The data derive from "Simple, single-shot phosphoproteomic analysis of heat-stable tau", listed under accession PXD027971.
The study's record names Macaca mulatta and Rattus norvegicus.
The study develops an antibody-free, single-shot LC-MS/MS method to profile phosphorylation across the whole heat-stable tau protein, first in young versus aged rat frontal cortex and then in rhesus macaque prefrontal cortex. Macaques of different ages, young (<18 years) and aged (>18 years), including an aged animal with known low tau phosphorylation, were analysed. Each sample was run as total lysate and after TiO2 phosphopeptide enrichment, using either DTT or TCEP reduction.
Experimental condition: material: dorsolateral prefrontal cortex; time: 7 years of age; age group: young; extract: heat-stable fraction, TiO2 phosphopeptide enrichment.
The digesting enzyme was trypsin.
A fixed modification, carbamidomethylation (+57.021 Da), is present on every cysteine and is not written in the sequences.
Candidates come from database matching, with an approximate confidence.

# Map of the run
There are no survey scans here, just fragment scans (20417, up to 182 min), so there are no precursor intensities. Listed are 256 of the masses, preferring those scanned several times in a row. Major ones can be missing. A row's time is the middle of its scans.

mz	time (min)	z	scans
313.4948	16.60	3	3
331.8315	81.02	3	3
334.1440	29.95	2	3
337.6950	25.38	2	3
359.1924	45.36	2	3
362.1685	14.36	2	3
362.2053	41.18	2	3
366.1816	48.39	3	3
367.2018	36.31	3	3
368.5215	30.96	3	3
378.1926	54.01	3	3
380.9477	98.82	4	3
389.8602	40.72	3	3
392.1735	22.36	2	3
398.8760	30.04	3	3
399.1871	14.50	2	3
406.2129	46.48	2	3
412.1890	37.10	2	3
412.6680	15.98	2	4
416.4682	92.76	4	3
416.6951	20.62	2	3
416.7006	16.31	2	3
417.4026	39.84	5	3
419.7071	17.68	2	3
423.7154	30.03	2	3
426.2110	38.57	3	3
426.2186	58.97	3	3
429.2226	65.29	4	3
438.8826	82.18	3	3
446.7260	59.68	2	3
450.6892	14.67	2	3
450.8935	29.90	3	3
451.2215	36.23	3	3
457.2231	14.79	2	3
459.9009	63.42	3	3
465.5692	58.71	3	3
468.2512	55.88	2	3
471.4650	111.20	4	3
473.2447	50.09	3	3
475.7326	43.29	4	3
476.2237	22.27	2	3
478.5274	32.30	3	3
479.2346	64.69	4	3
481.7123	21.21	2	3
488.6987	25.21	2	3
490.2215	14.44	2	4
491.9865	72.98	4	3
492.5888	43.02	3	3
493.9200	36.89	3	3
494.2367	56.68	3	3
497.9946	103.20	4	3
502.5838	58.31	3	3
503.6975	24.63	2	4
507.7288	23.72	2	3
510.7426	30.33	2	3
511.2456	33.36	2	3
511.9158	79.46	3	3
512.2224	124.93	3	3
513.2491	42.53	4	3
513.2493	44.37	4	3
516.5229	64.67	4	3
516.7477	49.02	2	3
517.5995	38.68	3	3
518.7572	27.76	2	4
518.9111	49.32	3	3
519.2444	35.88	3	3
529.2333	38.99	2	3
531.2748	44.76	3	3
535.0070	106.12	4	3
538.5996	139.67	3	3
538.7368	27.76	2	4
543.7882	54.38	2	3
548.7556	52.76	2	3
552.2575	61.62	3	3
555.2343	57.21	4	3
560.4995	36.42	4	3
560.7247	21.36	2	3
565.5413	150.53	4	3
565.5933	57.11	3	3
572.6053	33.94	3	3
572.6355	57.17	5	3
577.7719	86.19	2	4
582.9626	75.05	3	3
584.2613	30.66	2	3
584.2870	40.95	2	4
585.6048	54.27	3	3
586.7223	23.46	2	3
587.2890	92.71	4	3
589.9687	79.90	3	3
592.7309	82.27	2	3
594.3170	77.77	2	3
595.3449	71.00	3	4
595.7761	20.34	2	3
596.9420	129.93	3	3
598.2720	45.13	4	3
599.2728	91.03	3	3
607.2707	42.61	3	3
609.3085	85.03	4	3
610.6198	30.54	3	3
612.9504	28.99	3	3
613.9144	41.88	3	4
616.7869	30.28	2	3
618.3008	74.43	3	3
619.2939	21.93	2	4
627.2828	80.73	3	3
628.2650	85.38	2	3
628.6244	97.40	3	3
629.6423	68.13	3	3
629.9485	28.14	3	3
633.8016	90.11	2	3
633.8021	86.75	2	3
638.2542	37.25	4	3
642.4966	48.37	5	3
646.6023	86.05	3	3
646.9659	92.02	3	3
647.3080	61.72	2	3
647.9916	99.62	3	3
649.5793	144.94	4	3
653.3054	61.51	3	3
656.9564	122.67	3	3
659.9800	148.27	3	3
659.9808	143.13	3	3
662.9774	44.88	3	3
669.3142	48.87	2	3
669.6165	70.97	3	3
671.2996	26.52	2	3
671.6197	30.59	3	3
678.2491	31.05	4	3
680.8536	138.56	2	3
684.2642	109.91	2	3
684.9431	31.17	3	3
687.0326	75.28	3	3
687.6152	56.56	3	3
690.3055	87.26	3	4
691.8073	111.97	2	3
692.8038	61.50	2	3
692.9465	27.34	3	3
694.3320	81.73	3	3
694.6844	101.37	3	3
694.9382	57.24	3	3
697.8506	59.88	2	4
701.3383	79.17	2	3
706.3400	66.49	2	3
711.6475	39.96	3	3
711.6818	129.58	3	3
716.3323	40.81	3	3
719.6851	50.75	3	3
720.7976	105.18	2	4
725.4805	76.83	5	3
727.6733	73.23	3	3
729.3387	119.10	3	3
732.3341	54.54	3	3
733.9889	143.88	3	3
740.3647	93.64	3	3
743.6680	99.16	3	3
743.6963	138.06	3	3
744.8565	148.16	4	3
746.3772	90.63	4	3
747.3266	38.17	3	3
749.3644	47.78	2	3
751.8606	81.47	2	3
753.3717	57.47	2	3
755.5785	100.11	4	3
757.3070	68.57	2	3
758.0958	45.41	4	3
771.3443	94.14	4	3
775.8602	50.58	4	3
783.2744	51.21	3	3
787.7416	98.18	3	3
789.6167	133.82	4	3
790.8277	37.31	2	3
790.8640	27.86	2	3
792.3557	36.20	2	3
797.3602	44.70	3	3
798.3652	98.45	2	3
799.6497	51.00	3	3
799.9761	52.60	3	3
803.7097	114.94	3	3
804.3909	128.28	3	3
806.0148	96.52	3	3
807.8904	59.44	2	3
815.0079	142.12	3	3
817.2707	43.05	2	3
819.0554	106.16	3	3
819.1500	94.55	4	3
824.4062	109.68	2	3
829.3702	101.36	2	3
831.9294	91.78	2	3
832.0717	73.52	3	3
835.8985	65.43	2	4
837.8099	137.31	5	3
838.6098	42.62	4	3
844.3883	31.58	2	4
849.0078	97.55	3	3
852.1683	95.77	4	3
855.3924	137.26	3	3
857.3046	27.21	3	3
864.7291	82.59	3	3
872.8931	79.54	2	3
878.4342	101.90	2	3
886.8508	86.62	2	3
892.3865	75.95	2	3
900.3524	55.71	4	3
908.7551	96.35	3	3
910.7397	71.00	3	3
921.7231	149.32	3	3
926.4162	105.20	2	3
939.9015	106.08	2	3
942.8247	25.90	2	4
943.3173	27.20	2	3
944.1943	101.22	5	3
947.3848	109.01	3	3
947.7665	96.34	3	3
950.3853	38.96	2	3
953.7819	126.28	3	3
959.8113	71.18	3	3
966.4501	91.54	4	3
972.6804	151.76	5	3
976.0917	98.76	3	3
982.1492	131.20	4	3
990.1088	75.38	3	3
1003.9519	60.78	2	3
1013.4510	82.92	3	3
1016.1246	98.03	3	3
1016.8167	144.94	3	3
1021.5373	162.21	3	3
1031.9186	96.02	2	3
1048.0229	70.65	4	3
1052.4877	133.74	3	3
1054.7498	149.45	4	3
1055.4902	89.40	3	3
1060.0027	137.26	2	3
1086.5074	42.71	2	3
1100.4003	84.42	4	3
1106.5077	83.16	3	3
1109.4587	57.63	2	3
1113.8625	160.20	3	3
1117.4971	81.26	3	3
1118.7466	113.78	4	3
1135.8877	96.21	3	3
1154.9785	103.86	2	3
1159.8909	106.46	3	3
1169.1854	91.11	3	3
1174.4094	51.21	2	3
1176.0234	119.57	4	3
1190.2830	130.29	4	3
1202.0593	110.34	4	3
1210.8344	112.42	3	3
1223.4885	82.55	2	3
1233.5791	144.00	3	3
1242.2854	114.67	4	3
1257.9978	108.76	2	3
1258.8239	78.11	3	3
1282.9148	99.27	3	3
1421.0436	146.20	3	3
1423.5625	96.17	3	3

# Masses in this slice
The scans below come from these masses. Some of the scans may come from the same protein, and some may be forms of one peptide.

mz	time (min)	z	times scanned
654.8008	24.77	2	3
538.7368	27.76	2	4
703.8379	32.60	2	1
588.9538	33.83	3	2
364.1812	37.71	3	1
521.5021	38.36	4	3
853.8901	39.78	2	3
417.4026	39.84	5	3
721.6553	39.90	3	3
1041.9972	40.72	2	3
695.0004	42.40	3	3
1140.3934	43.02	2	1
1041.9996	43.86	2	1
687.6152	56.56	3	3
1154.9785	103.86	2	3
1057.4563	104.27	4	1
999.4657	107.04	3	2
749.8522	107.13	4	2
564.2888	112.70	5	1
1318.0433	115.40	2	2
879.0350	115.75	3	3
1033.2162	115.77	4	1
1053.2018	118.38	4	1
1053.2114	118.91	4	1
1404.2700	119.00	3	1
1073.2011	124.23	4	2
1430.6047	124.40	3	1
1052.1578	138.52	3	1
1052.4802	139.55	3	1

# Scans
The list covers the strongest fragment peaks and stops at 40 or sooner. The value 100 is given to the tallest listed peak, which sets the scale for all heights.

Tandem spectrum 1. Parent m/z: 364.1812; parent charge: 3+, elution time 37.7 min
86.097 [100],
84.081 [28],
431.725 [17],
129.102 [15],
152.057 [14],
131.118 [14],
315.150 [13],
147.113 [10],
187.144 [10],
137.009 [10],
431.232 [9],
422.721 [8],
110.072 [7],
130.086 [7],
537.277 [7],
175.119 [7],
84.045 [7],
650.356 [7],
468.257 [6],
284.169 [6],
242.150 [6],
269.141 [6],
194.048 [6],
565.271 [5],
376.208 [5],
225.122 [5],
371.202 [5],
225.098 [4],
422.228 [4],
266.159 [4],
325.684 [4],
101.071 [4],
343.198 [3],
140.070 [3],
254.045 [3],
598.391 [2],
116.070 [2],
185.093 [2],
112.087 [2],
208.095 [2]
Marked peaks: y1 at 147.113, y2 at 284.169, y3 at 371.202, y4 at 468.257, b2 at 242.150, b3 at 343.198, y1-H2O at 129.102, y1-NH3 at 130.086, y2-H2O at 266.159, y5-H3PO4 at 537.277, y5-H3PO4 2+ at 269.141, y6-H3PO4 at 650.356, y6-H3PO4 2+ at 325.684, y7-H3PO4 2+ at 376.208, b2-NH3 at 225.122, PS internal at 185.093, SH internal at 225.098, immonium Q-NH3 at 84.045, immonium K-NH3 at 84.081, immonium L/I at 86.097, immonium Q at 101.071, immonium H at 110.072
Sequence: LQTLS(ph)PSHK - confident

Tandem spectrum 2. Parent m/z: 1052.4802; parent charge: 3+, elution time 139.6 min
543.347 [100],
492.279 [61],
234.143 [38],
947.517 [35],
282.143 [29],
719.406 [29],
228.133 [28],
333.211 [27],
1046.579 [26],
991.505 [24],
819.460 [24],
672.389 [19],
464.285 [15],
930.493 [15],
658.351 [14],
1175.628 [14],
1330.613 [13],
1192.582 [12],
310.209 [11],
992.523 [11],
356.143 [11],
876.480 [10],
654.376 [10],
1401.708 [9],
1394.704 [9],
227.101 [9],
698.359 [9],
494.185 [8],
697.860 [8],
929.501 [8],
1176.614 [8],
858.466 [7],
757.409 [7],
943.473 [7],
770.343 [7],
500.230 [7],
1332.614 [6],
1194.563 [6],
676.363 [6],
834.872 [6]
Marked peaks: y2 at 234.143, y3 at 333.211, y5 at 543.347, y6 at 672.389, y7 at 819.460, y8 at 947.517, y9 at 1046.579, y10 at 1175.628, y12 at 1401.708, b2 at 228.133, b7 at 719.406, y6-H2O at 654.376, y8-H2O at 929.501, y8-NH3 at 930.493, PE internal at 227.101, PPS internal at 282.143, PIV internal at 310.209, PEE internal at 356.143, PPSPL internal at 492.279
Sequence: VQPPSPLPS(ph)S(ph)IDSNSSPEEVQFQ(deam)PIVSK with an M+1 precursor - probable

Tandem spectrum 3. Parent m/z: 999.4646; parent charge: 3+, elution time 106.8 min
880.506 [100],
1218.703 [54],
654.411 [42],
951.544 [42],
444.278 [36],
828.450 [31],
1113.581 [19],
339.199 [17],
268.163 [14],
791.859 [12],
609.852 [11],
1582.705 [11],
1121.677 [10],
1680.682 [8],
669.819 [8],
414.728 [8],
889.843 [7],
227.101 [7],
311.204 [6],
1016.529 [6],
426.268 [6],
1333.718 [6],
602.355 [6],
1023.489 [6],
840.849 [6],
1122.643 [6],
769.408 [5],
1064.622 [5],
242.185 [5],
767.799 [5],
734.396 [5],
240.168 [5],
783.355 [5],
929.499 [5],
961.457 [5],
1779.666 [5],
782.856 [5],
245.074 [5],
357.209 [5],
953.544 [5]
Marked peaks: y4 at 444.278, y6 at 654.411, y8 at 880.506, y9 at 951.544, y10 at 1064.622, y12 at 1218.703, y12 2+ at 609.852, y13 at 1333.718, b13 2+ at 767.799, b15 2+ at 889.843, y4-H2O at 426.268, b15-H3PO4 at 1680.682, b15-H3PO4 2+ at 840.849, PE internal at 227.101, LK internal at 242.185, DE internal at 245.074, PGL internal at 268.163, PGLA internal at 339.199
Sequence: AELKKGS(ph)SEES(ph)LDEDPGLAPEPLPTVK - unlikely; alternatively AELKKGSS(ph)EES(ph)LDEDPGLAPEPLPTVK - unlikely; alternatively AELKKGS(ph)S(ph)EESLDEDPGLAPEPLPTVK - unlikely

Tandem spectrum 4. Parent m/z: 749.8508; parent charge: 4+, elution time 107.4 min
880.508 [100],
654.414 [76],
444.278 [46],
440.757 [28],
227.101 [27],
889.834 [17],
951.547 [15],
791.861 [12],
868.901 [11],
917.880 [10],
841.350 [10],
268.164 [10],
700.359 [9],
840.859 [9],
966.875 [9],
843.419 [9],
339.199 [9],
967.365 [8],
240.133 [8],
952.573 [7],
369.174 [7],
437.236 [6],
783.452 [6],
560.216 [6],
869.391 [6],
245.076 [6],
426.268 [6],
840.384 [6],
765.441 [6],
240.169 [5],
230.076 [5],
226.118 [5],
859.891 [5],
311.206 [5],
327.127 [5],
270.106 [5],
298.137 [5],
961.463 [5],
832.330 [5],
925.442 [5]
Marked peaks: y4 at 444.278, y6 at 654.414, y7 at 783.452, y8 at 880.508, y8 2+ at 440.757, y9 at 951.547, b14 2+ at 832.330, b15 2+ at 889.834, b17 2+ at 966.875, y4-H2O at 426.268, y7-H2O at 765.441, b15-H3PO4 2+ at 840.859, b17-H3PO4 2+ at 917.880, PE internal at 227.101, DE internal at 245.076, PGL internal at 268.164, DPG internal at 270.106, APE internal at 298.137, PGLA internal at 339.199, PEPL internal at 437.236
Sequence: AELKKGS(ph)SEES(ph)LDEDPGLAPEPLPTVK - unlikely; alternatively AELKKGSS(ph)EES(ph)LDEDPGLAPEPLPTVK - unlikely; alternatively AELKKGS(ph)S(ph)EESLDEDPGLAPEPLPTVK - unlikely

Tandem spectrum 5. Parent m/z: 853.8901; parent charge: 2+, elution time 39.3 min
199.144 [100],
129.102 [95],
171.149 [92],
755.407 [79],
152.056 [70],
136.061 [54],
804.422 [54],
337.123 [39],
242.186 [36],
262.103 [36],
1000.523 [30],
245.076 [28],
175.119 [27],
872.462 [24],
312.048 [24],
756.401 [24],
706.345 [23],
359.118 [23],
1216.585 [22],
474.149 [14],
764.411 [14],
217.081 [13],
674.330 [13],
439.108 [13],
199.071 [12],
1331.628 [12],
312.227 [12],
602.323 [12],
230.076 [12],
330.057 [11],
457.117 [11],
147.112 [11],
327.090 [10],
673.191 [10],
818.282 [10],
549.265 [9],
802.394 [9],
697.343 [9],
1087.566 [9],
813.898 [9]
Marked peaks: y2 at 262.103, b2 at 199.144, b3 at 312.227, b8 at 872.462, b9 at 1000.523, b10 at 1087.566, b11 at 1216.585, b12 at 1331.628, y2-NH3 at 245.076, y3-NH3 at 359.118, y4-NH3 at 474.149, y7-NH3 at 818.282, a2 at 171.149
Sequence: VVLKSDTEQSEDNNE - confident

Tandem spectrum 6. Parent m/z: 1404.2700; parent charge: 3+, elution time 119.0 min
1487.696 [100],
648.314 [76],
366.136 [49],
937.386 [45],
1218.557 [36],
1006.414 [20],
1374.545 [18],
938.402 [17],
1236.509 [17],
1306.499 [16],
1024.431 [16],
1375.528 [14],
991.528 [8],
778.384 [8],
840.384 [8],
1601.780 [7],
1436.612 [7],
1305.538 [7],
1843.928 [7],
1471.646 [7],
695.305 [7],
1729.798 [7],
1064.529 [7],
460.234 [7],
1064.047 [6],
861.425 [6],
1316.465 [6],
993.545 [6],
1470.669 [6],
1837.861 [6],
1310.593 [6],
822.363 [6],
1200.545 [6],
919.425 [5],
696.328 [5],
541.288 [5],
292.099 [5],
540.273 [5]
Marked peaks: y6 at 648.314, y8 at 861.425, y11 at 1218.557, y14 at 1487.696, y16 at 1729.798, b8 at 822.363, b9 at 937.386, b10 at 1024.431, b12 at 1236.509, b23 2+ at 1305.538, y11-H2O at 1200.545, y14-NH3 at 1470.669, b10-H2O at 1006.414, b13-NH3 at 1306.499, b18-H3PO4 2+ at 938.402
Sequence: SVYSDRGGDSPDSS(ph)PEEQKS(ph)VIEIPTAPMENVPSTESK with an M+1 precursor - unlikely; alternatively SVYSDRGGDSPDS(ph)S(ph)PEEQKSVIEIPTAPMENVPSTESK with an M+1 precursor - unlikely; alternatively SVYSDRGGDSPDS(ph)SPEEQKS(ph)VIEIPTAPMENVPSTESK with an M+1 precursor - unlikely

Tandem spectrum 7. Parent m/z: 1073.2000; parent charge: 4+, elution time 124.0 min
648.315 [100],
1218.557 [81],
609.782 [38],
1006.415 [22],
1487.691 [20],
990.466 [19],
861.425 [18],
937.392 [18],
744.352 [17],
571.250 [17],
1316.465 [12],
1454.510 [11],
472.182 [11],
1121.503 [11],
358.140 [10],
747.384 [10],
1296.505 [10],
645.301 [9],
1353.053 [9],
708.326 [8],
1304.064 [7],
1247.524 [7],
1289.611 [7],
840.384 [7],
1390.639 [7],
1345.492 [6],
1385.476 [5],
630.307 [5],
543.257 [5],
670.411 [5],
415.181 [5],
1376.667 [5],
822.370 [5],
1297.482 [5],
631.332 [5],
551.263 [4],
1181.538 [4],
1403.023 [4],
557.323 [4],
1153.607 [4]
Marked peaks: y5 at 551.263, y6 at 648.315, y7 at 747.384, y8 at 861.425, y9 at 990.466, y10 at 1121.503, y11 at 1218.557, y11 2+ at 609.782, y12 2+ at 645.301, y13 at 1390.639, y14 at 1487.691, y14 2+ at 744.352, b6 at 708.326, b8 at 822.370, b9 at 937.392, b12 at 1316.465, b23 2+ at 1345.492, y6-H2O at 630.307, b10-H3PO4 at 1006.415, b23-H3PO4 2+ at 1296.505, b24-H3PO4 2+ at 1353.053, PME internal at 358.140, PSTE internal at 415.181, PMEN internal at 472.182, PMENV internal at 571.250
Sequence: SVYSDRGGDS(ph)PDSS(ph)PEEQKS(ph)VIEIPTAPMENVPSTESK - possible; alternatively SVYSDRGGDS(ph)PDS(ph)S(ph)PEEQKSVIEIPTAPMENVPSTESK - unlikely; alternatively SVYSDRGGDS(ph)PDS(ph)SPEEQKS(ph)VIEIPTAPMENVPSTESK - unlikely

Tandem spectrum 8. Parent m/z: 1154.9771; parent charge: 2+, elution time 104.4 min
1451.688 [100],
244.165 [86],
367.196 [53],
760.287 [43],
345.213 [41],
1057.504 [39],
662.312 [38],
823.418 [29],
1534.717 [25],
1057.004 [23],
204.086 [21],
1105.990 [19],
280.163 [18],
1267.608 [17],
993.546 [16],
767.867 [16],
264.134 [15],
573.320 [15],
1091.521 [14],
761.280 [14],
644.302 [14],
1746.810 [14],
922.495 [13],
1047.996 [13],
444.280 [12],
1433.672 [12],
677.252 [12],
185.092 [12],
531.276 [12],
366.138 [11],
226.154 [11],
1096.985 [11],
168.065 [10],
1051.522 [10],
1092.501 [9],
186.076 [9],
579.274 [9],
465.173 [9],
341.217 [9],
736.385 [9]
Marked peaks: y2 at 244.165, y3 at 345.213, y4 at 444.280, y5 at 573.320, y6 at 736.385, y7 at 823.418, y9 at 1051.522, y11 at 1267.608, y13 at 1451.688, b2 at 185.092, b4 at 465.173, b6 at 677.252, y2-H2O at 226.154, y13-H2O at 1433.672, y14-H3PO4 at 1534.717, y14-H3PO4 2+ at 767.867, y16-H3PO4 at 1746.810, b3-H2O at 280.163, b4-H3PO4 at 367.196, b6-H3PO4 at 579.274, b7-H3PO4 at 760.287, p-H3PO4 2+ at 1105.990
Sequence: SPLS(ph)PDT(ph)PSSEEVSYEVTPK - likely; alternatively S(ph)PLSPDT(ph)PSSEEVSYEVTPK - unlikely

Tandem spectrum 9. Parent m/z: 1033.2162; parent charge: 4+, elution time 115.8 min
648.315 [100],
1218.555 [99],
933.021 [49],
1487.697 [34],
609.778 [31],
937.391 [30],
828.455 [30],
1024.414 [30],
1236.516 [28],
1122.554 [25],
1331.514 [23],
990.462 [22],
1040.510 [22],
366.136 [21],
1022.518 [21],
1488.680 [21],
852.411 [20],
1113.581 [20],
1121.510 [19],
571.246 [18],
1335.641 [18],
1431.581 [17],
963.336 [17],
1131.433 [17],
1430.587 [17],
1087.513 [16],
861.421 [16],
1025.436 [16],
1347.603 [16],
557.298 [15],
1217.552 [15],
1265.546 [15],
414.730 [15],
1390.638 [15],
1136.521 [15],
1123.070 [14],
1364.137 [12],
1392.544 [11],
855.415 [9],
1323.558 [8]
Marked peaks: y6 at 648.315, y8 at 861.421, y9 at 990.462, y10 at 1121.510, y11 at 1218.555, y11 2+ at 609.778, y13 at 1390.638, y14 at 1487.697, b9 at 937.391, b10 at 1024.414, b12 at 1236.516, b13 at 1323.558, b23 2+ at 1265.546, b14-H3PO4 at 1392.544, PMENV internal at 571.246
Sequence: SVYSDRGGDSPDSS(ph)PEEQKSVIEIPTAPMENVPSTESK - possible; alternatively SVYSDRGGDSPDS(ph)SPEEQKSVIEIPTAPMENVPSTESK - unlikely; alternatively SVYSDRGGDSPDSSPEEQKS(ph)VIEIPTAPMENVPSTESK - unlikely

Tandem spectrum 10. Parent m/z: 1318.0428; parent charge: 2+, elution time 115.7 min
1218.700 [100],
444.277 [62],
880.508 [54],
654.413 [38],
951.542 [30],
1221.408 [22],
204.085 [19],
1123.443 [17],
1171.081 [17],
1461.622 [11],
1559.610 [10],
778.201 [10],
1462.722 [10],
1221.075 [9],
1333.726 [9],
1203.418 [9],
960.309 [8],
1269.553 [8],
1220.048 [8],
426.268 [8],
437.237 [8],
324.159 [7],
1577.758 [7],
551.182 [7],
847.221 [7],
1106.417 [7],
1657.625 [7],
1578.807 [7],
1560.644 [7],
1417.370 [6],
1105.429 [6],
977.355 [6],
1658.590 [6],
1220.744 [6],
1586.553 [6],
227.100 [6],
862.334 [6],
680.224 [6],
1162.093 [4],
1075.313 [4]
Marked peaks: y4 at 444.277, y6 at 654.413, y8 at 880.508, y9 at 951.542, y12 at 1218.700, y13 at 1333.726, b6 at 778.201, b11 at 1417.370, y4-H2O at 426.268, b5-H3PO4 at 551.182, b6-H3PO4 at 680.224, b7-H3PO4 at 847.221, b8-H3PO4 at 960.309, b14-H3PO4 at 1586.553, PE internal at 227.100, PEPL internal at 437.237
Sequence: KGS(ph)S(ph)EES(ph)LDEDPGLAPEPLPTVK - probable

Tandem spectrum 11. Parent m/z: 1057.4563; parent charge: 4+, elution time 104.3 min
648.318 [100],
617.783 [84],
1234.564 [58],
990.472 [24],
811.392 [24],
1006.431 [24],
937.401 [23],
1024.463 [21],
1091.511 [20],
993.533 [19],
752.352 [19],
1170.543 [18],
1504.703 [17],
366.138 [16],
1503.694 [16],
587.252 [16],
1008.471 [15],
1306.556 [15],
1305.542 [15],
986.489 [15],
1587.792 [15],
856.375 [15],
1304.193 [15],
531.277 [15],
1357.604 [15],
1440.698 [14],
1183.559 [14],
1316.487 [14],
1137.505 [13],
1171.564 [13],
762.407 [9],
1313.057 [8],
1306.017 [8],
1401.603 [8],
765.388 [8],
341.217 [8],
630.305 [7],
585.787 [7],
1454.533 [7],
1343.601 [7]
Marked peaks: y6 at 648.318, y9 at 990.472, y10 at 1137.505, y11 at 1234.564, y11 2+ at 617.783, y14 at 1503.694, y14 2+ at 752.352, b9 at 937.401, b12 at 1316.487, y6-H2O at 630.305, y11-CH4SO 2+ at 585.787, b10-H3PO4 at 1006.431, b24-H3PO4 2+ at 1313.057, PM(ox)ENV internal at 587.252, y14 isotope at 1504.703
Sequence: SVYSDRGGDS(ph)PDSS(ph)PEEQKSVIEIPTAPM(ox)ENVPSTESK with an M+1 precursor - unlikely; alternatively SVYSDRGGDS(ph)PDSSPEEQKS(ph)VIEIPTAPM(ox)ENVPSTESK with an M+1 precursor - unlikely

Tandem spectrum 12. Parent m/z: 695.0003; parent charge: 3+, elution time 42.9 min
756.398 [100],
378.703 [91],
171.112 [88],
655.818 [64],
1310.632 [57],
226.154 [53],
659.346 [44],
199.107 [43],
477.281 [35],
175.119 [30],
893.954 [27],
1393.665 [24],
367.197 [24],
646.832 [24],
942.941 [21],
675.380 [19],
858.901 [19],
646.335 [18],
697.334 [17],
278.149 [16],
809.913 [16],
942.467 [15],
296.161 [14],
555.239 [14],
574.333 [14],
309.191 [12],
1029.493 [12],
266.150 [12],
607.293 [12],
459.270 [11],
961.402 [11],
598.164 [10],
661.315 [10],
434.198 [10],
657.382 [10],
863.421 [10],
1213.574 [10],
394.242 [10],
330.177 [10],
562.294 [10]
Marked peaks: y1 at 175.119, y4 at 434.198, y5 at 562.294, y6 at 659.346, y6 2+ at 330.177, y7 at 756.398, y7 2+ at 378.703, y9 at 942.467, y10 at 1029.493, y12 at 1213.574, y12 2+ at 607.293, y13 at 1310.632, y13 2+ at 655.818, y16 2+ at 858.901, y18 2+ at 942.941, y19 3+ at 661.315, b2 at 199.107, b3 at 296.161, b4 at 367.197, y14-H3PO4 at 1393.665, y14-H3PO4 2+ at 697.334, y16-H3PO4 2+ at 809.913, y18-H3PO4 2+ at 893.954, b3-H2O at 278.149, b6-H2O at 574.333, b7-H3PO4 at 675.380, a2 at 171.112, PK internal at 226.154, PPA internal at 266.150, PAPK internal at 394.242, PPSSGE internal at 555.239
Sequence: TPPAPKT(ph)PPSSGEPPKSGDR - confident

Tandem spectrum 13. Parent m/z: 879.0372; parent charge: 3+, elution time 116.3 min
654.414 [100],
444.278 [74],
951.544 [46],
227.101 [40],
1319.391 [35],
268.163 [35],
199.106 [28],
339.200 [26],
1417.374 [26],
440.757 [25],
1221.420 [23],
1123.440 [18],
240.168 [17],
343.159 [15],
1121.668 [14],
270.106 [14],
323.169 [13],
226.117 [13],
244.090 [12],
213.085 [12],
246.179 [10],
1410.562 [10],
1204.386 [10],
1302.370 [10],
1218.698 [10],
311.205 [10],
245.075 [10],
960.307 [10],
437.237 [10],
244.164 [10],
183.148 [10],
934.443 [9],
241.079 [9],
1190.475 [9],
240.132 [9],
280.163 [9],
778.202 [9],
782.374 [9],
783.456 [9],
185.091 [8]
The same neutral mass as scan 10, at another charge. Shared peaks include scan 10's b6, b11, y4, y6, y9 and y12.
Marked peaks: y2 at 246.179, y4 at 444.278, y6 at 654.414, y7 at 783.456, y8 2+ at 440.757, y9 at 951.544, y12 at 1218.698, b6 at 778.202, b11 at 1417.374, b8-H3PO4 at 960.307, b10-H3PO4 at 1204.386, b11-H3PO4 at 1319.391, DP-CO internal at 185.091, PT internal at 199.106, DP internal at 213.085, PE internal at 227.101, DE internal at 245.075, PGL internal at 268.163, DPG internal at 270.106, PGLA internal at 339.200, PEPL internal at 437.237
Sequence: KGS(ph)S(ph)EES(ph)LDEDPGLAPEPLPTVK - probable

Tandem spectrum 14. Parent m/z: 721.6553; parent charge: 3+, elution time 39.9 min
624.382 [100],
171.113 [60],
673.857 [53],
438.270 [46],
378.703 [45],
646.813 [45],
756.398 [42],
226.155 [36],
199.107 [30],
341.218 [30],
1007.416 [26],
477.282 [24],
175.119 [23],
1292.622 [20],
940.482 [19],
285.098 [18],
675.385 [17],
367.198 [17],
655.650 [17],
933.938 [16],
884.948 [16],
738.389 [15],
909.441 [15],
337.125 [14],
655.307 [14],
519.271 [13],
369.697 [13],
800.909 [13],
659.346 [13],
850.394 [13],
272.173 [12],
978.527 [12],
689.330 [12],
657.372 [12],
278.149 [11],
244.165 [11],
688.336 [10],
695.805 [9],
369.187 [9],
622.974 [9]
Marked peaks: y1 at 175.119, y6 at 659.346, y7 at 756.398, y7 2+ at 378.703, y13 2+ at 695.805, b2 at 199.107, b4 at 367.198, y7-H2O at 738.389, y7-H2O 2+ at 369.697, y13-H3PO4 at 1292.622, y13-H3PO4 2+ at 646.813, y18-H3PO4 2+ at 933.938, b3-H2O at 278.149, b7-H3PO4 at 675.385, a2 at 171.113, PK internal at 226.155
Sequence: TPPAPKT(ph)PPSS(ph)GEPPKSGDR - possible; alternatively TPPAPKT(ph)PPS(ph)SGEPPKSGDR - possible

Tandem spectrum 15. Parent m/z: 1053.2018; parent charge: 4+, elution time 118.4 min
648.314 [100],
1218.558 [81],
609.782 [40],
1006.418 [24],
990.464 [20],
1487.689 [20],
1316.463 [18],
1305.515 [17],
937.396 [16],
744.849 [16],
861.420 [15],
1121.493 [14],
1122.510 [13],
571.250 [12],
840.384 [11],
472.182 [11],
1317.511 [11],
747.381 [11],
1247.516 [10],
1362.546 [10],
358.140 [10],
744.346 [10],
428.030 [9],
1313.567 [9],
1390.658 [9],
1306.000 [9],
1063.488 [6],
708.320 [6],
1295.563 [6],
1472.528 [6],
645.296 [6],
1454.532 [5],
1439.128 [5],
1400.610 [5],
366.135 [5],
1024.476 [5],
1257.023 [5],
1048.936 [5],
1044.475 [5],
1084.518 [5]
Marked peaks: y6 at 648.314, y7 at 747.381, y8 at 861.420, y9 at 990.464, y10 at 1121.493, y11 at 1218.558, y11 2+ at 609.782, y12 2+ at 645.296, y13 at 1390.658, y14 at 1487.689, y14 2+ at 744.346, b6 at 708.320, b9 at 937.396, b12 at 1316.463, b23 2+ at 1305.515, y26-NH3 2+ at 1439.128, b10-H3PO4 at 1006.418, b14-H3PO4 at 1472.528, p-NH3 4+ at 1048.936, PME internal at 358.140, PMEN internal at 472.182, PMENV internal at 571.250, y14 2+ isotope at 744.849
Sequence: SVYSDRGGDS(ph)PDSS(ph)PEEQKSVIEIPTAPMENVPSTESK - likely; alternatively SVYSDRGGDS(ph)PDS(ph)SPEEQKSVIEIPTAPMENVPSTESK - unlikely; alternatively SVYSDRGGDS(ph)PDSSPEEQKS(ph)VIEIPTAPMENVPSTESK - unlikely

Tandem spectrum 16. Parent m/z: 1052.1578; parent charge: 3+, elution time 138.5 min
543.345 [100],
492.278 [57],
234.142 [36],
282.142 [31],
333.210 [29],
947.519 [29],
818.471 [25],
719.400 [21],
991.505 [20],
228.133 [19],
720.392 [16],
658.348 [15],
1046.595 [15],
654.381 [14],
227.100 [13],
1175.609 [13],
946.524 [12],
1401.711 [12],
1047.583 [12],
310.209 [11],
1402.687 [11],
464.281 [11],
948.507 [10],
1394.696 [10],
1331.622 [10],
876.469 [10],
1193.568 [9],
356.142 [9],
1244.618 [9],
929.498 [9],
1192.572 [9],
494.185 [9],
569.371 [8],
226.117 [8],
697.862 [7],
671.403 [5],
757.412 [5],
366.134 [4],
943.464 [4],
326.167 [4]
Marked peaks: y2 at 234.142, y3 at 333.210, y5 at 543.345, y6 at 671.403, y7 at 818.471, y8 at 947.519, y12 at 1401.711, b2 at 228.133, b7 at 719.400, y6-NH3 at 654.381, y8-H2O at 929.498, QP internal at 226.117, PE internal at 227.100, PPS internal at 282.142, PIV internal at 310.209, PEE internal at 356.142, PPSPL internal at 492.278
Sequence: VQPPSPLPS(ph)S(ph)IDSNSSPEEVQ(deam)FQPIVSK - possible; alternatively VQPPSPLPSSIDSNS(ph)S(ph)PEEVQFQPIVSK with an M+1 precursor - unlikely; alternatively VQPPSPLPS(ph)SIDSNSS(ph)PEEVQFQPIVSK with an M+1 precursor - unlikely; alternatively VQPPSPLPSS(ph)IDSNSS(ph)PEEVQFQPIVSK with an M+1 precursor - unlikely

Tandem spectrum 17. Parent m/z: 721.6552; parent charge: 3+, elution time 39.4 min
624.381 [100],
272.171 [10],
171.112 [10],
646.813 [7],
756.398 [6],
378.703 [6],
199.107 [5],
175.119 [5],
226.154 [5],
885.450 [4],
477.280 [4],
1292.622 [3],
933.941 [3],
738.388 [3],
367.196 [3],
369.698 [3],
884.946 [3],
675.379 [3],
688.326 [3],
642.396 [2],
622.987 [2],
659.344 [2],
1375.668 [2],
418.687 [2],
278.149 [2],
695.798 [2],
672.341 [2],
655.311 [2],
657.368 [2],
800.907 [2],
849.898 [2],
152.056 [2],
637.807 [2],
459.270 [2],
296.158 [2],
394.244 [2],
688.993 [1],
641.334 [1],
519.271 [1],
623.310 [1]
Marked peaks: y1 at 175.119, y6 at 659.344, y7 at 756.398, y7 2+ at 378.703, y13 2+ at 695.798, b2 at 199.107, b3 at 296.158, b4 at 367.196, y6-H2O at 641.334, y7-H2O at 738.388, y7-H2O 2+ at 369.698, y13-H3PO4 at 1292.622, y13-H3PO4 2+ at 646.813, y16-H3PO4 2+ at 849.898, y18-H3PO4 2+ at 933.941, b3-H2O at 278.149, b7-H3PO4 at 675.379, a2 at 171.112, p-H3PO4 3+ at 688.993, PAPK internal at 394.244
Sequence: TPPAPKT(ph)PPS(ph)SGEPPKSGDR - possible; alternatively TPPAPKT(ph)PPSS(ph)GEPPKSGDR - possible

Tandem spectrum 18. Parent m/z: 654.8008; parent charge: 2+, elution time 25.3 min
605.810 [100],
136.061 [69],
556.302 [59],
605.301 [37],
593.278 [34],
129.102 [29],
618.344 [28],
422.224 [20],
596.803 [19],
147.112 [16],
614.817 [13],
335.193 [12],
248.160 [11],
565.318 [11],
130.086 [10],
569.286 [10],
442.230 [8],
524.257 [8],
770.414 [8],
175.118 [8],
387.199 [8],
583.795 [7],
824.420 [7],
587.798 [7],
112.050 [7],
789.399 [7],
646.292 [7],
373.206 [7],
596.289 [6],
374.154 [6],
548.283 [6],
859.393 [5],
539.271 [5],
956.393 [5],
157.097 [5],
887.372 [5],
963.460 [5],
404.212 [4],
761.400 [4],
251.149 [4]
Marked peaks: y1 at 147.112, y2 at 248.160, y3 at 335.193, y4 at 422.224, y6 at 618.344, b3 at 387.199, b4 at 524.257, b7 at 887.372, y1-H2O at 129.102, y1-NH3 at 130.086, y4-H2O at 404.212, y8-H3PO4 at 824.420, b5-H3PO4 at 593.278, b7-H3PO4 at 789.399, b8-H2O at 956.393, b9-H3PO4 at 963.460, p-H3PO4 2+ at 605.810, p-NH3 2+ at 646.292
Sequence: TERHS(ph)PVSSTK - confident

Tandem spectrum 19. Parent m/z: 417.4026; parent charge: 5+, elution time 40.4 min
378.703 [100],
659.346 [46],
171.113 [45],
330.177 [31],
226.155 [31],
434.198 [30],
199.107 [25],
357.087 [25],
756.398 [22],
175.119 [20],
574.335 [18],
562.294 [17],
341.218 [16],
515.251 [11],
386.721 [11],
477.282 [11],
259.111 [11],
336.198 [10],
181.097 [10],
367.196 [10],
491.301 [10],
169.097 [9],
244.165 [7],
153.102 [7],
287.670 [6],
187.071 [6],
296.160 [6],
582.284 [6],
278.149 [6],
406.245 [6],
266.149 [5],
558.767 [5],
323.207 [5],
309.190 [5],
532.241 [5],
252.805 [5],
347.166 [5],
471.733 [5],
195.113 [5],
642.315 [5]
The same neutral mass as scan 12, in a different charge state, but 3 min earlier. Shared peaks include that scan's b4, y1, y4, y5, y6, y6 2+, y7 and y7 2+.
Marked peaks: y1 at 175.119, y3 at 347.166, y4 at 434.198, y5 at 562.294, y6 at 659.346, y6 2+ at 330.177, y7 at 756.398, y7 2+ at 378.703, y7 3+ at 252.805, y9 2+ at 471.733, y10 2+ at 515.251, y11 2+ at 558.767, b2 at 199.107, b3 at 296.160, b4 at 367.196, y6-NH3 at 642.315, b2-H2O at 181.097, b3-H2O at 278.149, b6-H2O at 574.335, b6-H2O 2+ at 287.670, b8-H3PO4 2+ at 386.721, a2 at 171.113, PA internal at 169.097, GE internal at 187.071, PP internal at 195.113, PK internal at 226.155, PPA internal at 266.149, PPK internal at 323.207, PPKSGD internal at 582.284
Sequence: TPPAPKT(ph)PPSSGEPPKSGDR - probable

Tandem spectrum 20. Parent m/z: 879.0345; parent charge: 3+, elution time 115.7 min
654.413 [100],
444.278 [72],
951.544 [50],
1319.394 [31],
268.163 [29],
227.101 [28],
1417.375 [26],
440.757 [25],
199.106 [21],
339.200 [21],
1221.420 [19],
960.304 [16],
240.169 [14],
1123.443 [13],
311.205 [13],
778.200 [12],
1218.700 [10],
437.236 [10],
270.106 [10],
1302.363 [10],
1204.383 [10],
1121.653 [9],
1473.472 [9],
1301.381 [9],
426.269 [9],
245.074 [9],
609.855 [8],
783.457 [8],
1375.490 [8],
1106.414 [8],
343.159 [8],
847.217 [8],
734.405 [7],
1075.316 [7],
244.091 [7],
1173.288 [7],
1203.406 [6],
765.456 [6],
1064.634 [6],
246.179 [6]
The same precursor as scan 13. The peaks in common include that scan's b11, y2, y4, y6, y7, y8 2+, y9 and y12.
Marked peaks: y2 at 246.179, y4 at 444.278, y6 at 654.413, y7 at 783.457, y8 2+ at 440.757, y9 at 951.544, y10 at 1064.634, y11 at 1121.653, y12 at 1218.700, y12 2+ at 609.855, b6 at 778.200, b11 at 1417.375, y4-H2O at 426.269, b7-H3PO4 at 847.217, b8-H3PO4 at 960.304, b10-H3PO4 at 1204.383, b11-H3PO4 at 1319.394, b13-H3PO4 at 1473.472, PT internal at 199.106, PE internal at 227.101, DE internal at 245.074, PGL internal at 268.163, DPG internal at 270.106, PGLA internal at 339.200, PEPL internal at 437.236
Sequence: KGS(ph)S(ph)EES(ph)LDEDPGLAPEPLPTVK - probable

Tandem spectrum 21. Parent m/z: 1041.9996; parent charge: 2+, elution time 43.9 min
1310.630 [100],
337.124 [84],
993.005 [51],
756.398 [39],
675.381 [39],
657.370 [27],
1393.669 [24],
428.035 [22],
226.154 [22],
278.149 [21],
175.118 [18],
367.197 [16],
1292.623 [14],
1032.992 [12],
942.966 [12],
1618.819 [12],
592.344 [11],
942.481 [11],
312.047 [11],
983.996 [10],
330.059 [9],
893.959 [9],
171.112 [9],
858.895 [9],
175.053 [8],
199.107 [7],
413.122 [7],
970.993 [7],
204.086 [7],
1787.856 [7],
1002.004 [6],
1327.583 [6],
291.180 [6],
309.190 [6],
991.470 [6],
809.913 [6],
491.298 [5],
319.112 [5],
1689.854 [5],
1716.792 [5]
Same neutral mass as scan 12, in a different charge state. Recurring here: that scan's b2, b4, y1, y7, y13 and y16 2+.
Marked peaks: y1 at 175.118, y7 at 756.398, y13 at 1310.630, y16 at 1716.792, y16 2+ at 858.895, y19 2+ at 991.470, b2 at 199.107, b4 at 367.197, b6 at 592.344, b13 at 1327.583, y13-H2O at 1292.623, y14-H3PO4 at 1393.669, y16-H3PO4 at 1618.819, y16-H3PO4 2+ at 809.913, y17-H3PO4 at 1689.854, y18-H3PO4 2+ at 893.959, b3-H2O at 278.149, b7-H3PO4 at 675.381, a2 at 171.112, p-H3PO4 2+ at 993.005, p-H2O 2+ at 1032.992, PK internal at 226.154, PPAPK internal at 491.298
Sequence: TPPAPKT(ph)PPSSGEPPKSGDR - probable

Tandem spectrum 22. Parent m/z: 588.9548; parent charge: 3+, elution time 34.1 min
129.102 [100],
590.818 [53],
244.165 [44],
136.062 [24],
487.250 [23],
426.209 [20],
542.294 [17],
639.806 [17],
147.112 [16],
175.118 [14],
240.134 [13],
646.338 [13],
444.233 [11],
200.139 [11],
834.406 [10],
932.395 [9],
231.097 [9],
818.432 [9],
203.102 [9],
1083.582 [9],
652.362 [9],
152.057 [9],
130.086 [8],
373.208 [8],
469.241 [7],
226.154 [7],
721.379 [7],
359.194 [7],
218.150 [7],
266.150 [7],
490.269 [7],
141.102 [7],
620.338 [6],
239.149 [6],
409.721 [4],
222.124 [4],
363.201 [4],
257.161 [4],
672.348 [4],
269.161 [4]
Marked peaks: y1 at 175.118, y5 at 620.338, y6 at 721.379, y7 at 818.432, y7 2+ at 409.721, y11 2+ at 639.806, b2 at 231.097, b3 at 359.194, b4 at 487.250, y8-H3PO4 2+ at 444.233, y10-H3PO4 at 1083.582, y10-H3PO4 2+ at 542.294, y11-H3PO4 2+ at 590.818, b4-H2O at 469.241, a2 at 203.102
Sequence: TEKQPPVS(ph)PTSKTER - confident

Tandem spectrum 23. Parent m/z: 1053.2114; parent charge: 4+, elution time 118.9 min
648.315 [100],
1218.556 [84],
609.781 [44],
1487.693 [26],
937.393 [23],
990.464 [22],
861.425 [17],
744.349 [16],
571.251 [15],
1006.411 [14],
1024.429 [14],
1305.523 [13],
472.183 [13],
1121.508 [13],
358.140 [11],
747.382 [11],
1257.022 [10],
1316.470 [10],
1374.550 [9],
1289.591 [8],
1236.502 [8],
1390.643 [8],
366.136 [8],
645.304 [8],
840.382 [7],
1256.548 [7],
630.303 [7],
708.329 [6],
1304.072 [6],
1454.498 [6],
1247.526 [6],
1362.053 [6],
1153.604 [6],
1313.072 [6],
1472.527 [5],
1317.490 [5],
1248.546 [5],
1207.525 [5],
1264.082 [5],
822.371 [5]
Marked peaks: y6 at 648.315, y7 at 747.382, y8 at 861.425, y9 at 990.464, y10 at 1121.508, y11 at 1218.556, y11 2+ at 609.781, y12 at 1289.591, y12 2+ at 645.304, y13 at 1390.643, y14 at 1487.693, y14 2+ at 744.349, b6 at 708.329, b8 at 822.371, b9 at 937.393, b10 at 1024.429, b12 at 1236.502, b24 2+ at 1362.053, y6-H2O at 630.303, b10-H2O at 1006.411, b14-H3PO4 at 1472.527, b24-H3PO4 2+ at 1313.072, PME internal at 358.140, PMEN internal at 472.183, PMENV internal at 571.251
Sequence: SVYSDRGGDSPDS(ph)S(ph)PEEQKSVIEIPTAPMENVPSTESK - possible; alternatively SVYSDRGGDSPDSS(ph)PEEQKS(ph)VIEIPTAPMENVPSTESK - unlikely; alternatively SVYSDRGGDS(ph)PDSS(ph)PEEQKSVIEIPTAPMENVPSTESK - unlikely

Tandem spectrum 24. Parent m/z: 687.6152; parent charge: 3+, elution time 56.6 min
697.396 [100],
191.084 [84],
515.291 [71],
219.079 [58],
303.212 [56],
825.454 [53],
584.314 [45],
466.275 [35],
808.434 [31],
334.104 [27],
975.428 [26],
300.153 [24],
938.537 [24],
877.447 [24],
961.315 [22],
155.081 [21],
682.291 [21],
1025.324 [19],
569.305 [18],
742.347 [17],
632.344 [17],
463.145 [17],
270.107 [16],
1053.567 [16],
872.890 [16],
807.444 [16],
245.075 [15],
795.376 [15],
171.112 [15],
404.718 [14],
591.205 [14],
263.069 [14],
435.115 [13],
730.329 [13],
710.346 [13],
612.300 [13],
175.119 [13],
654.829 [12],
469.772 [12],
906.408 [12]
Marked peaks: y2 at 303.212, y4 at 515.291, y5 at 682.291, y6 at 795.376, b2 at 219.079, b3 at 334.104, b4 at 463.145, b5 at 591.205, b9 at 1025.324, y5-H3PO4 at 584.314, y6-H3PO4 at 697.396, y7-H3PO4 at 825.454, y7-NH3 at 906.408, y8-H3PO4 at 938.537, y8-H3PO4 2+ at 469.772, y9-H3PO4 at 1053.567, y15-H3PO4 2+ at 872.890, b2-CH4SO at 155.081, b3-CH4SO at 270.107, b9-CH4SO at 961.315, a2 at 191.084, DE internal at 245.075, DM(ox) internal at 263.069, GDM(ox)D internal at 435.115
Sequence: M(ox)ADEQGDM(ox)DLQIS(ph)PDRK - confident

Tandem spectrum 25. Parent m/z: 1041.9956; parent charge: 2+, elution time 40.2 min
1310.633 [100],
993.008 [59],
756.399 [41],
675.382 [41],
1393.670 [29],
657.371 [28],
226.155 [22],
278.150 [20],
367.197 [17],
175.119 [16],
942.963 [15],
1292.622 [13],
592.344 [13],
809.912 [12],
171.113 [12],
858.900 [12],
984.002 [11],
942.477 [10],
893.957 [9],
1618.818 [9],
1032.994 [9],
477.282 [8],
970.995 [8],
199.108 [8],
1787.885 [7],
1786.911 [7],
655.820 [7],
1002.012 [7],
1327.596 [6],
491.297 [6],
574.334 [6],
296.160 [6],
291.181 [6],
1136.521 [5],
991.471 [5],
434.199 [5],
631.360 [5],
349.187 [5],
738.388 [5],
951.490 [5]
The same neutral mass as scan 19, at another charge and at about the same time. Shared peaks include that scan's b2, b3, b4, y1, y4 and y7.
Marked peaks: y1 at 175.119, y4 at 434.199, y7 at 756.399, y13 at 1310.633, y13 2+ at 655.820, y16 2+ at 858.900, y19 2+ at 991.471, b2 at 199.108, b3 at 296.160, b4 at 367.197, b6 at 592.344, b13 at 1327.596, y7-H2O at 738.388, y13-H2O at 1292.622, y14-H3PO4 at 1393.670, y16-H3PO4 at 1618.818, y16-H3PO4 2+ at 809.912, y18-H3PO4 at 1786.911, y18-H3PO4 2+ at 893.957, b3-H2O at 278.150, b4-H2O at 349.187, b6-H2O at 574.334, b7-H3PO4 at 675.382, a2 at 171.113, p-H3PO4 2+ at 993.008, p-H2O 2+ at 1032.994, PK internal at 226.155, PPAPK internal at 491.297
Sequence: TPPAPKT(ph)PPSSGEPPKSGDR - confident

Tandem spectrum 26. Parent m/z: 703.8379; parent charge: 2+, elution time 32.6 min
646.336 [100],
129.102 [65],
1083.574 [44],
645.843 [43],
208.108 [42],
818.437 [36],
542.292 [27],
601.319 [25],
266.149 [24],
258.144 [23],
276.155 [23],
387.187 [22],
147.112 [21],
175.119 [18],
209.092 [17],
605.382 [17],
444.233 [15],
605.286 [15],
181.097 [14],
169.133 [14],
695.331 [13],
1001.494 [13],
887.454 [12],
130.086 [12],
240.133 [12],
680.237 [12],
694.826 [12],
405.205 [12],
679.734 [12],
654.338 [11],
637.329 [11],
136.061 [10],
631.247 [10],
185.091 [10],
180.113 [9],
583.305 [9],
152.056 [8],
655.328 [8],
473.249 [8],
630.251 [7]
Marked peaks: y1 at 175.119, y3 at 405.205, y7 at 818.437, y8-H3PO4 at 887.454, y8-H3PO4 2+ at 444.233, y10-H3PO4 at 1083.574, y10-H3PO4 2+ at 542.292, b2-H2O at 208.108, b2-NH3 at 209.092, p-H2O 2+ at 694.826, p-NH3 2+ at 695.331
Sequence: QPPVS(ph)PTSKTER - probable

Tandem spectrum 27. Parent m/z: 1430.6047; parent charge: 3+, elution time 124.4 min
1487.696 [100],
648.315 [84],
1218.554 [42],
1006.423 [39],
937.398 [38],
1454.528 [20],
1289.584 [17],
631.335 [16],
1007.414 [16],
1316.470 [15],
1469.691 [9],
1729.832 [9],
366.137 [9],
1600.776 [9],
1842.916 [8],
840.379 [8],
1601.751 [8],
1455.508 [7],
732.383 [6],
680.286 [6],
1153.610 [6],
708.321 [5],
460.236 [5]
Marked peaks: y6 at 648.315, y11 at 1218.554, y12 at 1289.584, y14 at 1487.696, y15 at 1600.776, y16 at 1729.832, y17 at 1842.916, b6 at 708.321, b9 at 937.398, b12 at 1316.470, y14-H2O at 1469.691, b10-H3PO4 at 1006.423
Sequence: SVYSDRGGDS(ph)PDSS(ph)PEEQKS(ph)VIEIPTAPMENVPSTESK - possible; alternatively SVYSDRGGDS(ph)PDS(ph)S(ph)PEEQKSVIEIPTAPMENVPSTESK - unlikely; alternatively SVYSDRGGDS(ph)PDS(ph)SPEEQKS(ph)VIEIPTAPMENVPSTESK - unlikely

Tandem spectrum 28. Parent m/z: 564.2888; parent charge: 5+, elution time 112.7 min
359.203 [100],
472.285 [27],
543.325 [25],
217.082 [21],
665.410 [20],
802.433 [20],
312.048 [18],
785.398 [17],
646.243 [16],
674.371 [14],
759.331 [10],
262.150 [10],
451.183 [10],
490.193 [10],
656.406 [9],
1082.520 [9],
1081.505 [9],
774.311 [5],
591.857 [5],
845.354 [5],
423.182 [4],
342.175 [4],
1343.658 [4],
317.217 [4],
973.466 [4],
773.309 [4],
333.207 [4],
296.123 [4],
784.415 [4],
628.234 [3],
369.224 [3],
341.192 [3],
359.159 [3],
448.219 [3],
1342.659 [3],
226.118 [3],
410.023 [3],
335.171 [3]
Marked peaks: y2 at 262.150, y3 at 359.203, y4 at 472.285, y5 at 543.325, y6 at 656.406, b2 at 217.082, b20 2+ at 1081.505, y3-H2O at 341.192, y3-NH3 at 342.175, PQ internal at 226.118
Sequence: TDTGTESKPQGVIRS(ph)PQGLELALPSR - possible; alternatively TDTGTES(ph)KPQGVIRSPQGLELALPSR - unlikely; alternatively TDT(ph)GTESKPQGVIRSPQGLELALPSR - unlikely

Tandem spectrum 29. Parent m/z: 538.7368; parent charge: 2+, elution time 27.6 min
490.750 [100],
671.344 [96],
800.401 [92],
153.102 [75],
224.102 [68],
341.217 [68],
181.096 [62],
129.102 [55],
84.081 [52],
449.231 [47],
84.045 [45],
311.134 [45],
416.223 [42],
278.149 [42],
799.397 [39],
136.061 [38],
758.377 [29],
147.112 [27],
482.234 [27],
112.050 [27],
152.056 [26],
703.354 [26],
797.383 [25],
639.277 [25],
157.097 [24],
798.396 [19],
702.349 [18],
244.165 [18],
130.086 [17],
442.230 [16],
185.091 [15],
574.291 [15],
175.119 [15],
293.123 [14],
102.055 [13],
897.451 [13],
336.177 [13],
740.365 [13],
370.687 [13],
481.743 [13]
Marked peaks: y1 at 147.112, y2 at 244.165, y3 at 341.217, y8 at 798.396, y1-H2O at 129.102, y1-NH3 at 130.086, b2-H3PO4 at 181.096, b3-H3PO4 at 278.149, immonium E-H2O at 84.045, immonium K-NH3 at 84.081, immonium E at 102.055
Sequence: T(ph)PPSSGEPPK - confident

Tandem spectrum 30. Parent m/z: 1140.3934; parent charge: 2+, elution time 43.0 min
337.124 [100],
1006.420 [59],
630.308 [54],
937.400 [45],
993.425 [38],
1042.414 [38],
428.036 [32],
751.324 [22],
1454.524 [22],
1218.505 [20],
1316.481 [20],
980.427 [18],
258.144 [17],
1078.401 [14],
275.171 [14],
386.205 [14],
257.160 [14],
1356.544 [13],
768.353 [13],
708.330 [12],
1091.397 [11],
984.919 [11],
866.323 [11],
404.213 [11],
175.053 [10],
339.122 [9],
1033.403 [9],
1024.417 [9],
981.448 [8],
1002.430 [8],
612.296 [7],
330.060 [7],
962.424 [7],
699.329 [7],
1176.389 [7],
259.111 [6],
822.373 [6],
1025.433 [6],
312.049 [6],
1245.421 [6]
Marked peaks: y2 at 275.171, y3 at 404.213, y5 at 630.308, y9 at 1176.389, b6 at 708.330, b8 at 822.373, b9 at 937.400, b12 at 1316.481, y2-H2O at 257.160, y2-NH3 at 258.144, y3-H2O at 386.205, y5-H2O at 612.296, y6-H3PO4 at 699.329, y7-H3PO4 at 866.323, y9-H3PO4 at 1078.401, b10-H3PO4 at 1006.420, b12-H3PO4 at 1218.505, p-H3PO4 2+ at 1091.397
Sequence: SVYSDRGGDS(ph)PDS(ph)S(ph)PEEQK - confident

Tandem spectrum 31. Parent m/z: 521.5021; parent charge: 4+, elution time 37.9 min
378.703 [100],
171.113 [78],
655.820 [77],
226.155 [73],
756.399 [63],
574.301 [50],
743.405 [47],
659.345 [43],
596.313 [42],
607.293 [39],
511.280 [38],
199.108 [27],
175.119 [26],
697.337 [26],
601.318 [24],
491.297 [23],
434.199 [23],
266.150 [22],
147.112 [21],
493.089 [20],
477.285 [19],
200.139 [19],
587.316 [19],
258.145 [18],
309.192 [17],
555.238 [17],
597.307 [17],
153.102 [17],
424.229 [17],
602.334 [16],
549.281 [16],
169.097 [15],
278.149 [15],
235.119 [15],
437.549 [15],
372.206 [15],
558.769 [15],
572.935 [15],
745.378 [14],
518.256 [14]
Same neutral mass as scan 12, at another charge, but 5 min earlier. The peaks in common include scan 12's b2, y1, y4, y6, y7, y7 2+, y12 2+ and y13 2+.
Marked peaks: y1 at 175.119, y4 at 434.199, y6 at 659.345, y7 at 756.399, y7 2+ at 378.703, y11 2+ at 558.769, y12 2+ at 607.293, y13 2+ at 655.820, y13 3+ at 437.549, y16 3+ at 572.935, b2 at 199.108, y14-H3PO4 2+ at 697.337, b3-H2O at 278.149, a2 at 171.113, PA internal at 169.097, PK internal at 226.155, PPA internal at 266.150, PPAPK internal at 491.297, PPSSGE internal at 555.238
Sequence: TPPAPKT(ph)PPSSGEPPKSGDR - probable

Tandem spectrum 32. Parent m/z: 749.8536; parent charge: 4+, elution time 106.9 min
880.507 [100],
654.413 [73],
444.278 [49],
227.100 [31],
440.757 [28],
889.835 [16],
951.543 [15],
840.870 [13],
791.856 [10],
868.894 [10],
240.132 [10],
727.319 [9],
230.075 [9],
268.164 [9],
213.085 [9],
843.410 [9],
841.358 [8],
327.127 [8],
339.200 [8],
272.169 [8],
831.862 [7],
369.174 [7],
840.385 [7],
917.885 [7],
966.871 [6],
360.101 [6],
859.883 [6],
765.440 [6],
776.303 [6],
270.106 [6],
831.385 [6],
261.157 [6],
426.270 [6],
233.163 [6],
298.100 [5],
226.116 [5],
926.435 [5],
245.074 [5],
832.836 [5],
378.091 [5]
Marked peaks: y4 at 444.278, y6 at 654.413, y8 at 880.507, y8 2+ at 440.757, y9 at 951.543, b15 2+ at 889.835, b17 2+ at 966.871, y4-H2O at 426.270, y7-H2O at 765.440, b17-H3PO4 2+ at 917.885, DP internal at 213.085, PE internal at 227.100, DE internal at 245.074, PGL internal at 268.164, DPG internal at 270.106, PGLA internal at 339.200, DED internal at 360.101
Sequence: AELKKGS(ph)SEES(ph)LDEDPGLAPEPLPTVK - unlikely; alternatively AELKKGSS(ph)EES(ph)LDEDPGLAPEPLPTVK - unlikely; alternatively AELKKGS(ph)S(ph)EESLDEDPGLAPEPLPTVK - unlikely

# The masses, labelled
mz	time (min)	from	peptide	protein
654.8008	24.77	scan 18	TERHS(ph)PVSSTK	Ankyrin-2 (G7MRU2)
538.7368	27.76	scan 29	T(ph)PPSSGEPPK	MAPT (or a close relative)
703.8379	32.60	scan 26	QPPVS(ph)PTSKTER	Ankyrin-2 (G7MRU2)
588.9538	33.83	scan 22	TEKQPPVS(ph)PTSKTER	Ankyrin-2 (G7MRU2)
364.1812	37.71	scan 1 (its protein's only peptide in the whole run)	LQTLS(ph)PSHK	ZC2HC1A (rests on one peptide)
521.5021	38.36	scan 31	TPPAPKT(ph)PPSSGEPPKSGDR	MAPT (or a close relative)
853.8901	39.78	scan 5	VVLKSDTEQSEDNNE	a variant or close relative of Ankyrin-2 (G7MRU2)
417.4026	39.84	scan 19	TPPAPKT(ph)PPSSGEPPKSGDR	MAPT (or a close relative)
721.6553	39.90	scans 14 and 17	TPPAPKT(ph)PPSS(ph)GEPPKSGDR (site uncertain)	MAPT (or a close relative)
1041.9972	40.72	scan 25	TPPAPKT(ph)PPSSGEPPKSGDR	MAPT (or a close relative)
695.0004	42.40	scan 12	TPPAPKT(ph)PPSSGEPPKSGDR	MAPT (or a close relative)
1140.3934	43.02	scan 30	SVYSDRGGDS(ph)PDS(ph)S(ph)PEEQK	Ankyrin-2 (G7MRU2)
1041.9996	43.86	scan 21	TPPAPKT(ph)PPSSGEPPKSGDR	MAPT (or a close relative)
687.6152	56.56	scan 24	M(ox)ADEQGDM(ox)DLQIS(ph)PDRK	Ankyrin-2 (G7MRU2)
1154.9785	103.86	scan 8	SPLS(ph)PDT(ph)PSSEEVSYEVTPK (site uncertain)	Ankyrin-2 (G7MRU2)
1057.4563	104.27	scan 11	SVYSDRGGDS(ph)PDSS(ph)PEEQKSVIEIPTAPM(ox)ENVPSTESK with an M+1 precursor (only a guess)	Ankyrin-2 (G7MRU2), if the peptide is right
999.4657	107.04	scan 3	AELKKGS(ph)SEES(ph)LDEDPGLAPEPLPTVK (site uncertain)	Ankyrin-2 (G7MRU2)
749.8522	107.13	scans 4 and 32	AELKKGS(ph)SEES(ph)LDEDPGLAPEPLPTVK (site uncertain)	Ankyrin-2 (G7MRU2)
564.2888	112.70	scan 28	TDTGTESKPQGVIRS(ph)PQGLELALPSR (only a guess)	Ankyrin-2 (G7MRU2), if the peptide is right
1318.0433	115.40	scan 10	KGS(ph)S(ph)EES(ph)LDEDPGLAPEPLPTVK	Ankyrin-2 (G7MRU2)
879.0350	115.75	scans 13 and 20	KGS(ph)S(ph)EES(ph)LDEDPGLAPEPLPTVK	Ankyrin-2 (G7MRU2)
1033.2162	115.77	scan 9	SVYSDRGGDSPDSS(ph)PEEQKSVIEIPTAPMENVPSTESK (site uncertain)	Ankyrin-2 (G7MRU2)
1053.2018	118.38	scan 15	SVYSDRGGDS(ph)PDSS(ph)PEEQKSVIEIPTAPMENVPSTESK (site uncertain)	Ankyrin-2 (G7MRU2)
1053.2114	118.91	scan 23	SVYSDRGGDSPDS(ph)S(ph)PEEQKSVIEIPTAPMENVPSTESK (uncertain)	Ankyrin-2 (G7MRU2), if the peptide is right
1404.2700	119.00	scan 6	SVYSDRGGDSPDSS(ph)PEEQKS(ph)VIEIPTAPMENVPSTESK with an M+1 precursor (only a guess)	Ankyrin-2 (G7MRU2), if the peptide is right
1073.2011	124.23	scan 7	SVYSDRGGDS(ph)PDSS(ph)PEEQKS(ph)VIEIPTAPMENVPSTESK (site uncertain)	Ankyrin-2 (G7MRU2)
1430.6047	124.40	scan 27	SVYSDRGGDS(ph)PDSS(ph)PEEQKS(ph)VIEIPTAPMENVPSTESK (site uncertain)	Ankyrin-2 (G7MRU2)
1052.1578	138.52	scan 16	VQPPSPLPS(ph)S(ph)IDSNSSPEEVQ(deam)FQPIVSK (only a guess)	Ankyrin-2 (G7MRU2), if the peptide is right
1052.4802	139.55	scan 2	VQPPSPLPS(ph)S(ph)IDSNSSPEEVQFQ(deam)PIVSK with an M+1 precursor	Ankyrin-2 (G7MRU2)

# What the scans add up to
- Scans 2, 3, 4, 5, 7, 8, 9, 10, 13, 15, 18, 20, 22, 24, 26, 27 and 30: 11 peptides of Ankyrin-2 (EGK_16033, G7MRU2) or of its close relatives. Scans 6, 11, 16, 23, 28 and 32 may belong here too.
- Scans 12, 14, 17, 19, 21, 25, 29 and 31: 2 peptides of Isoform Tau-C of Microtubule-associated protein tau (MAPT, P57786-3). These scans cover residues 117-136 of its 383 residues. Each could also come from a close relative.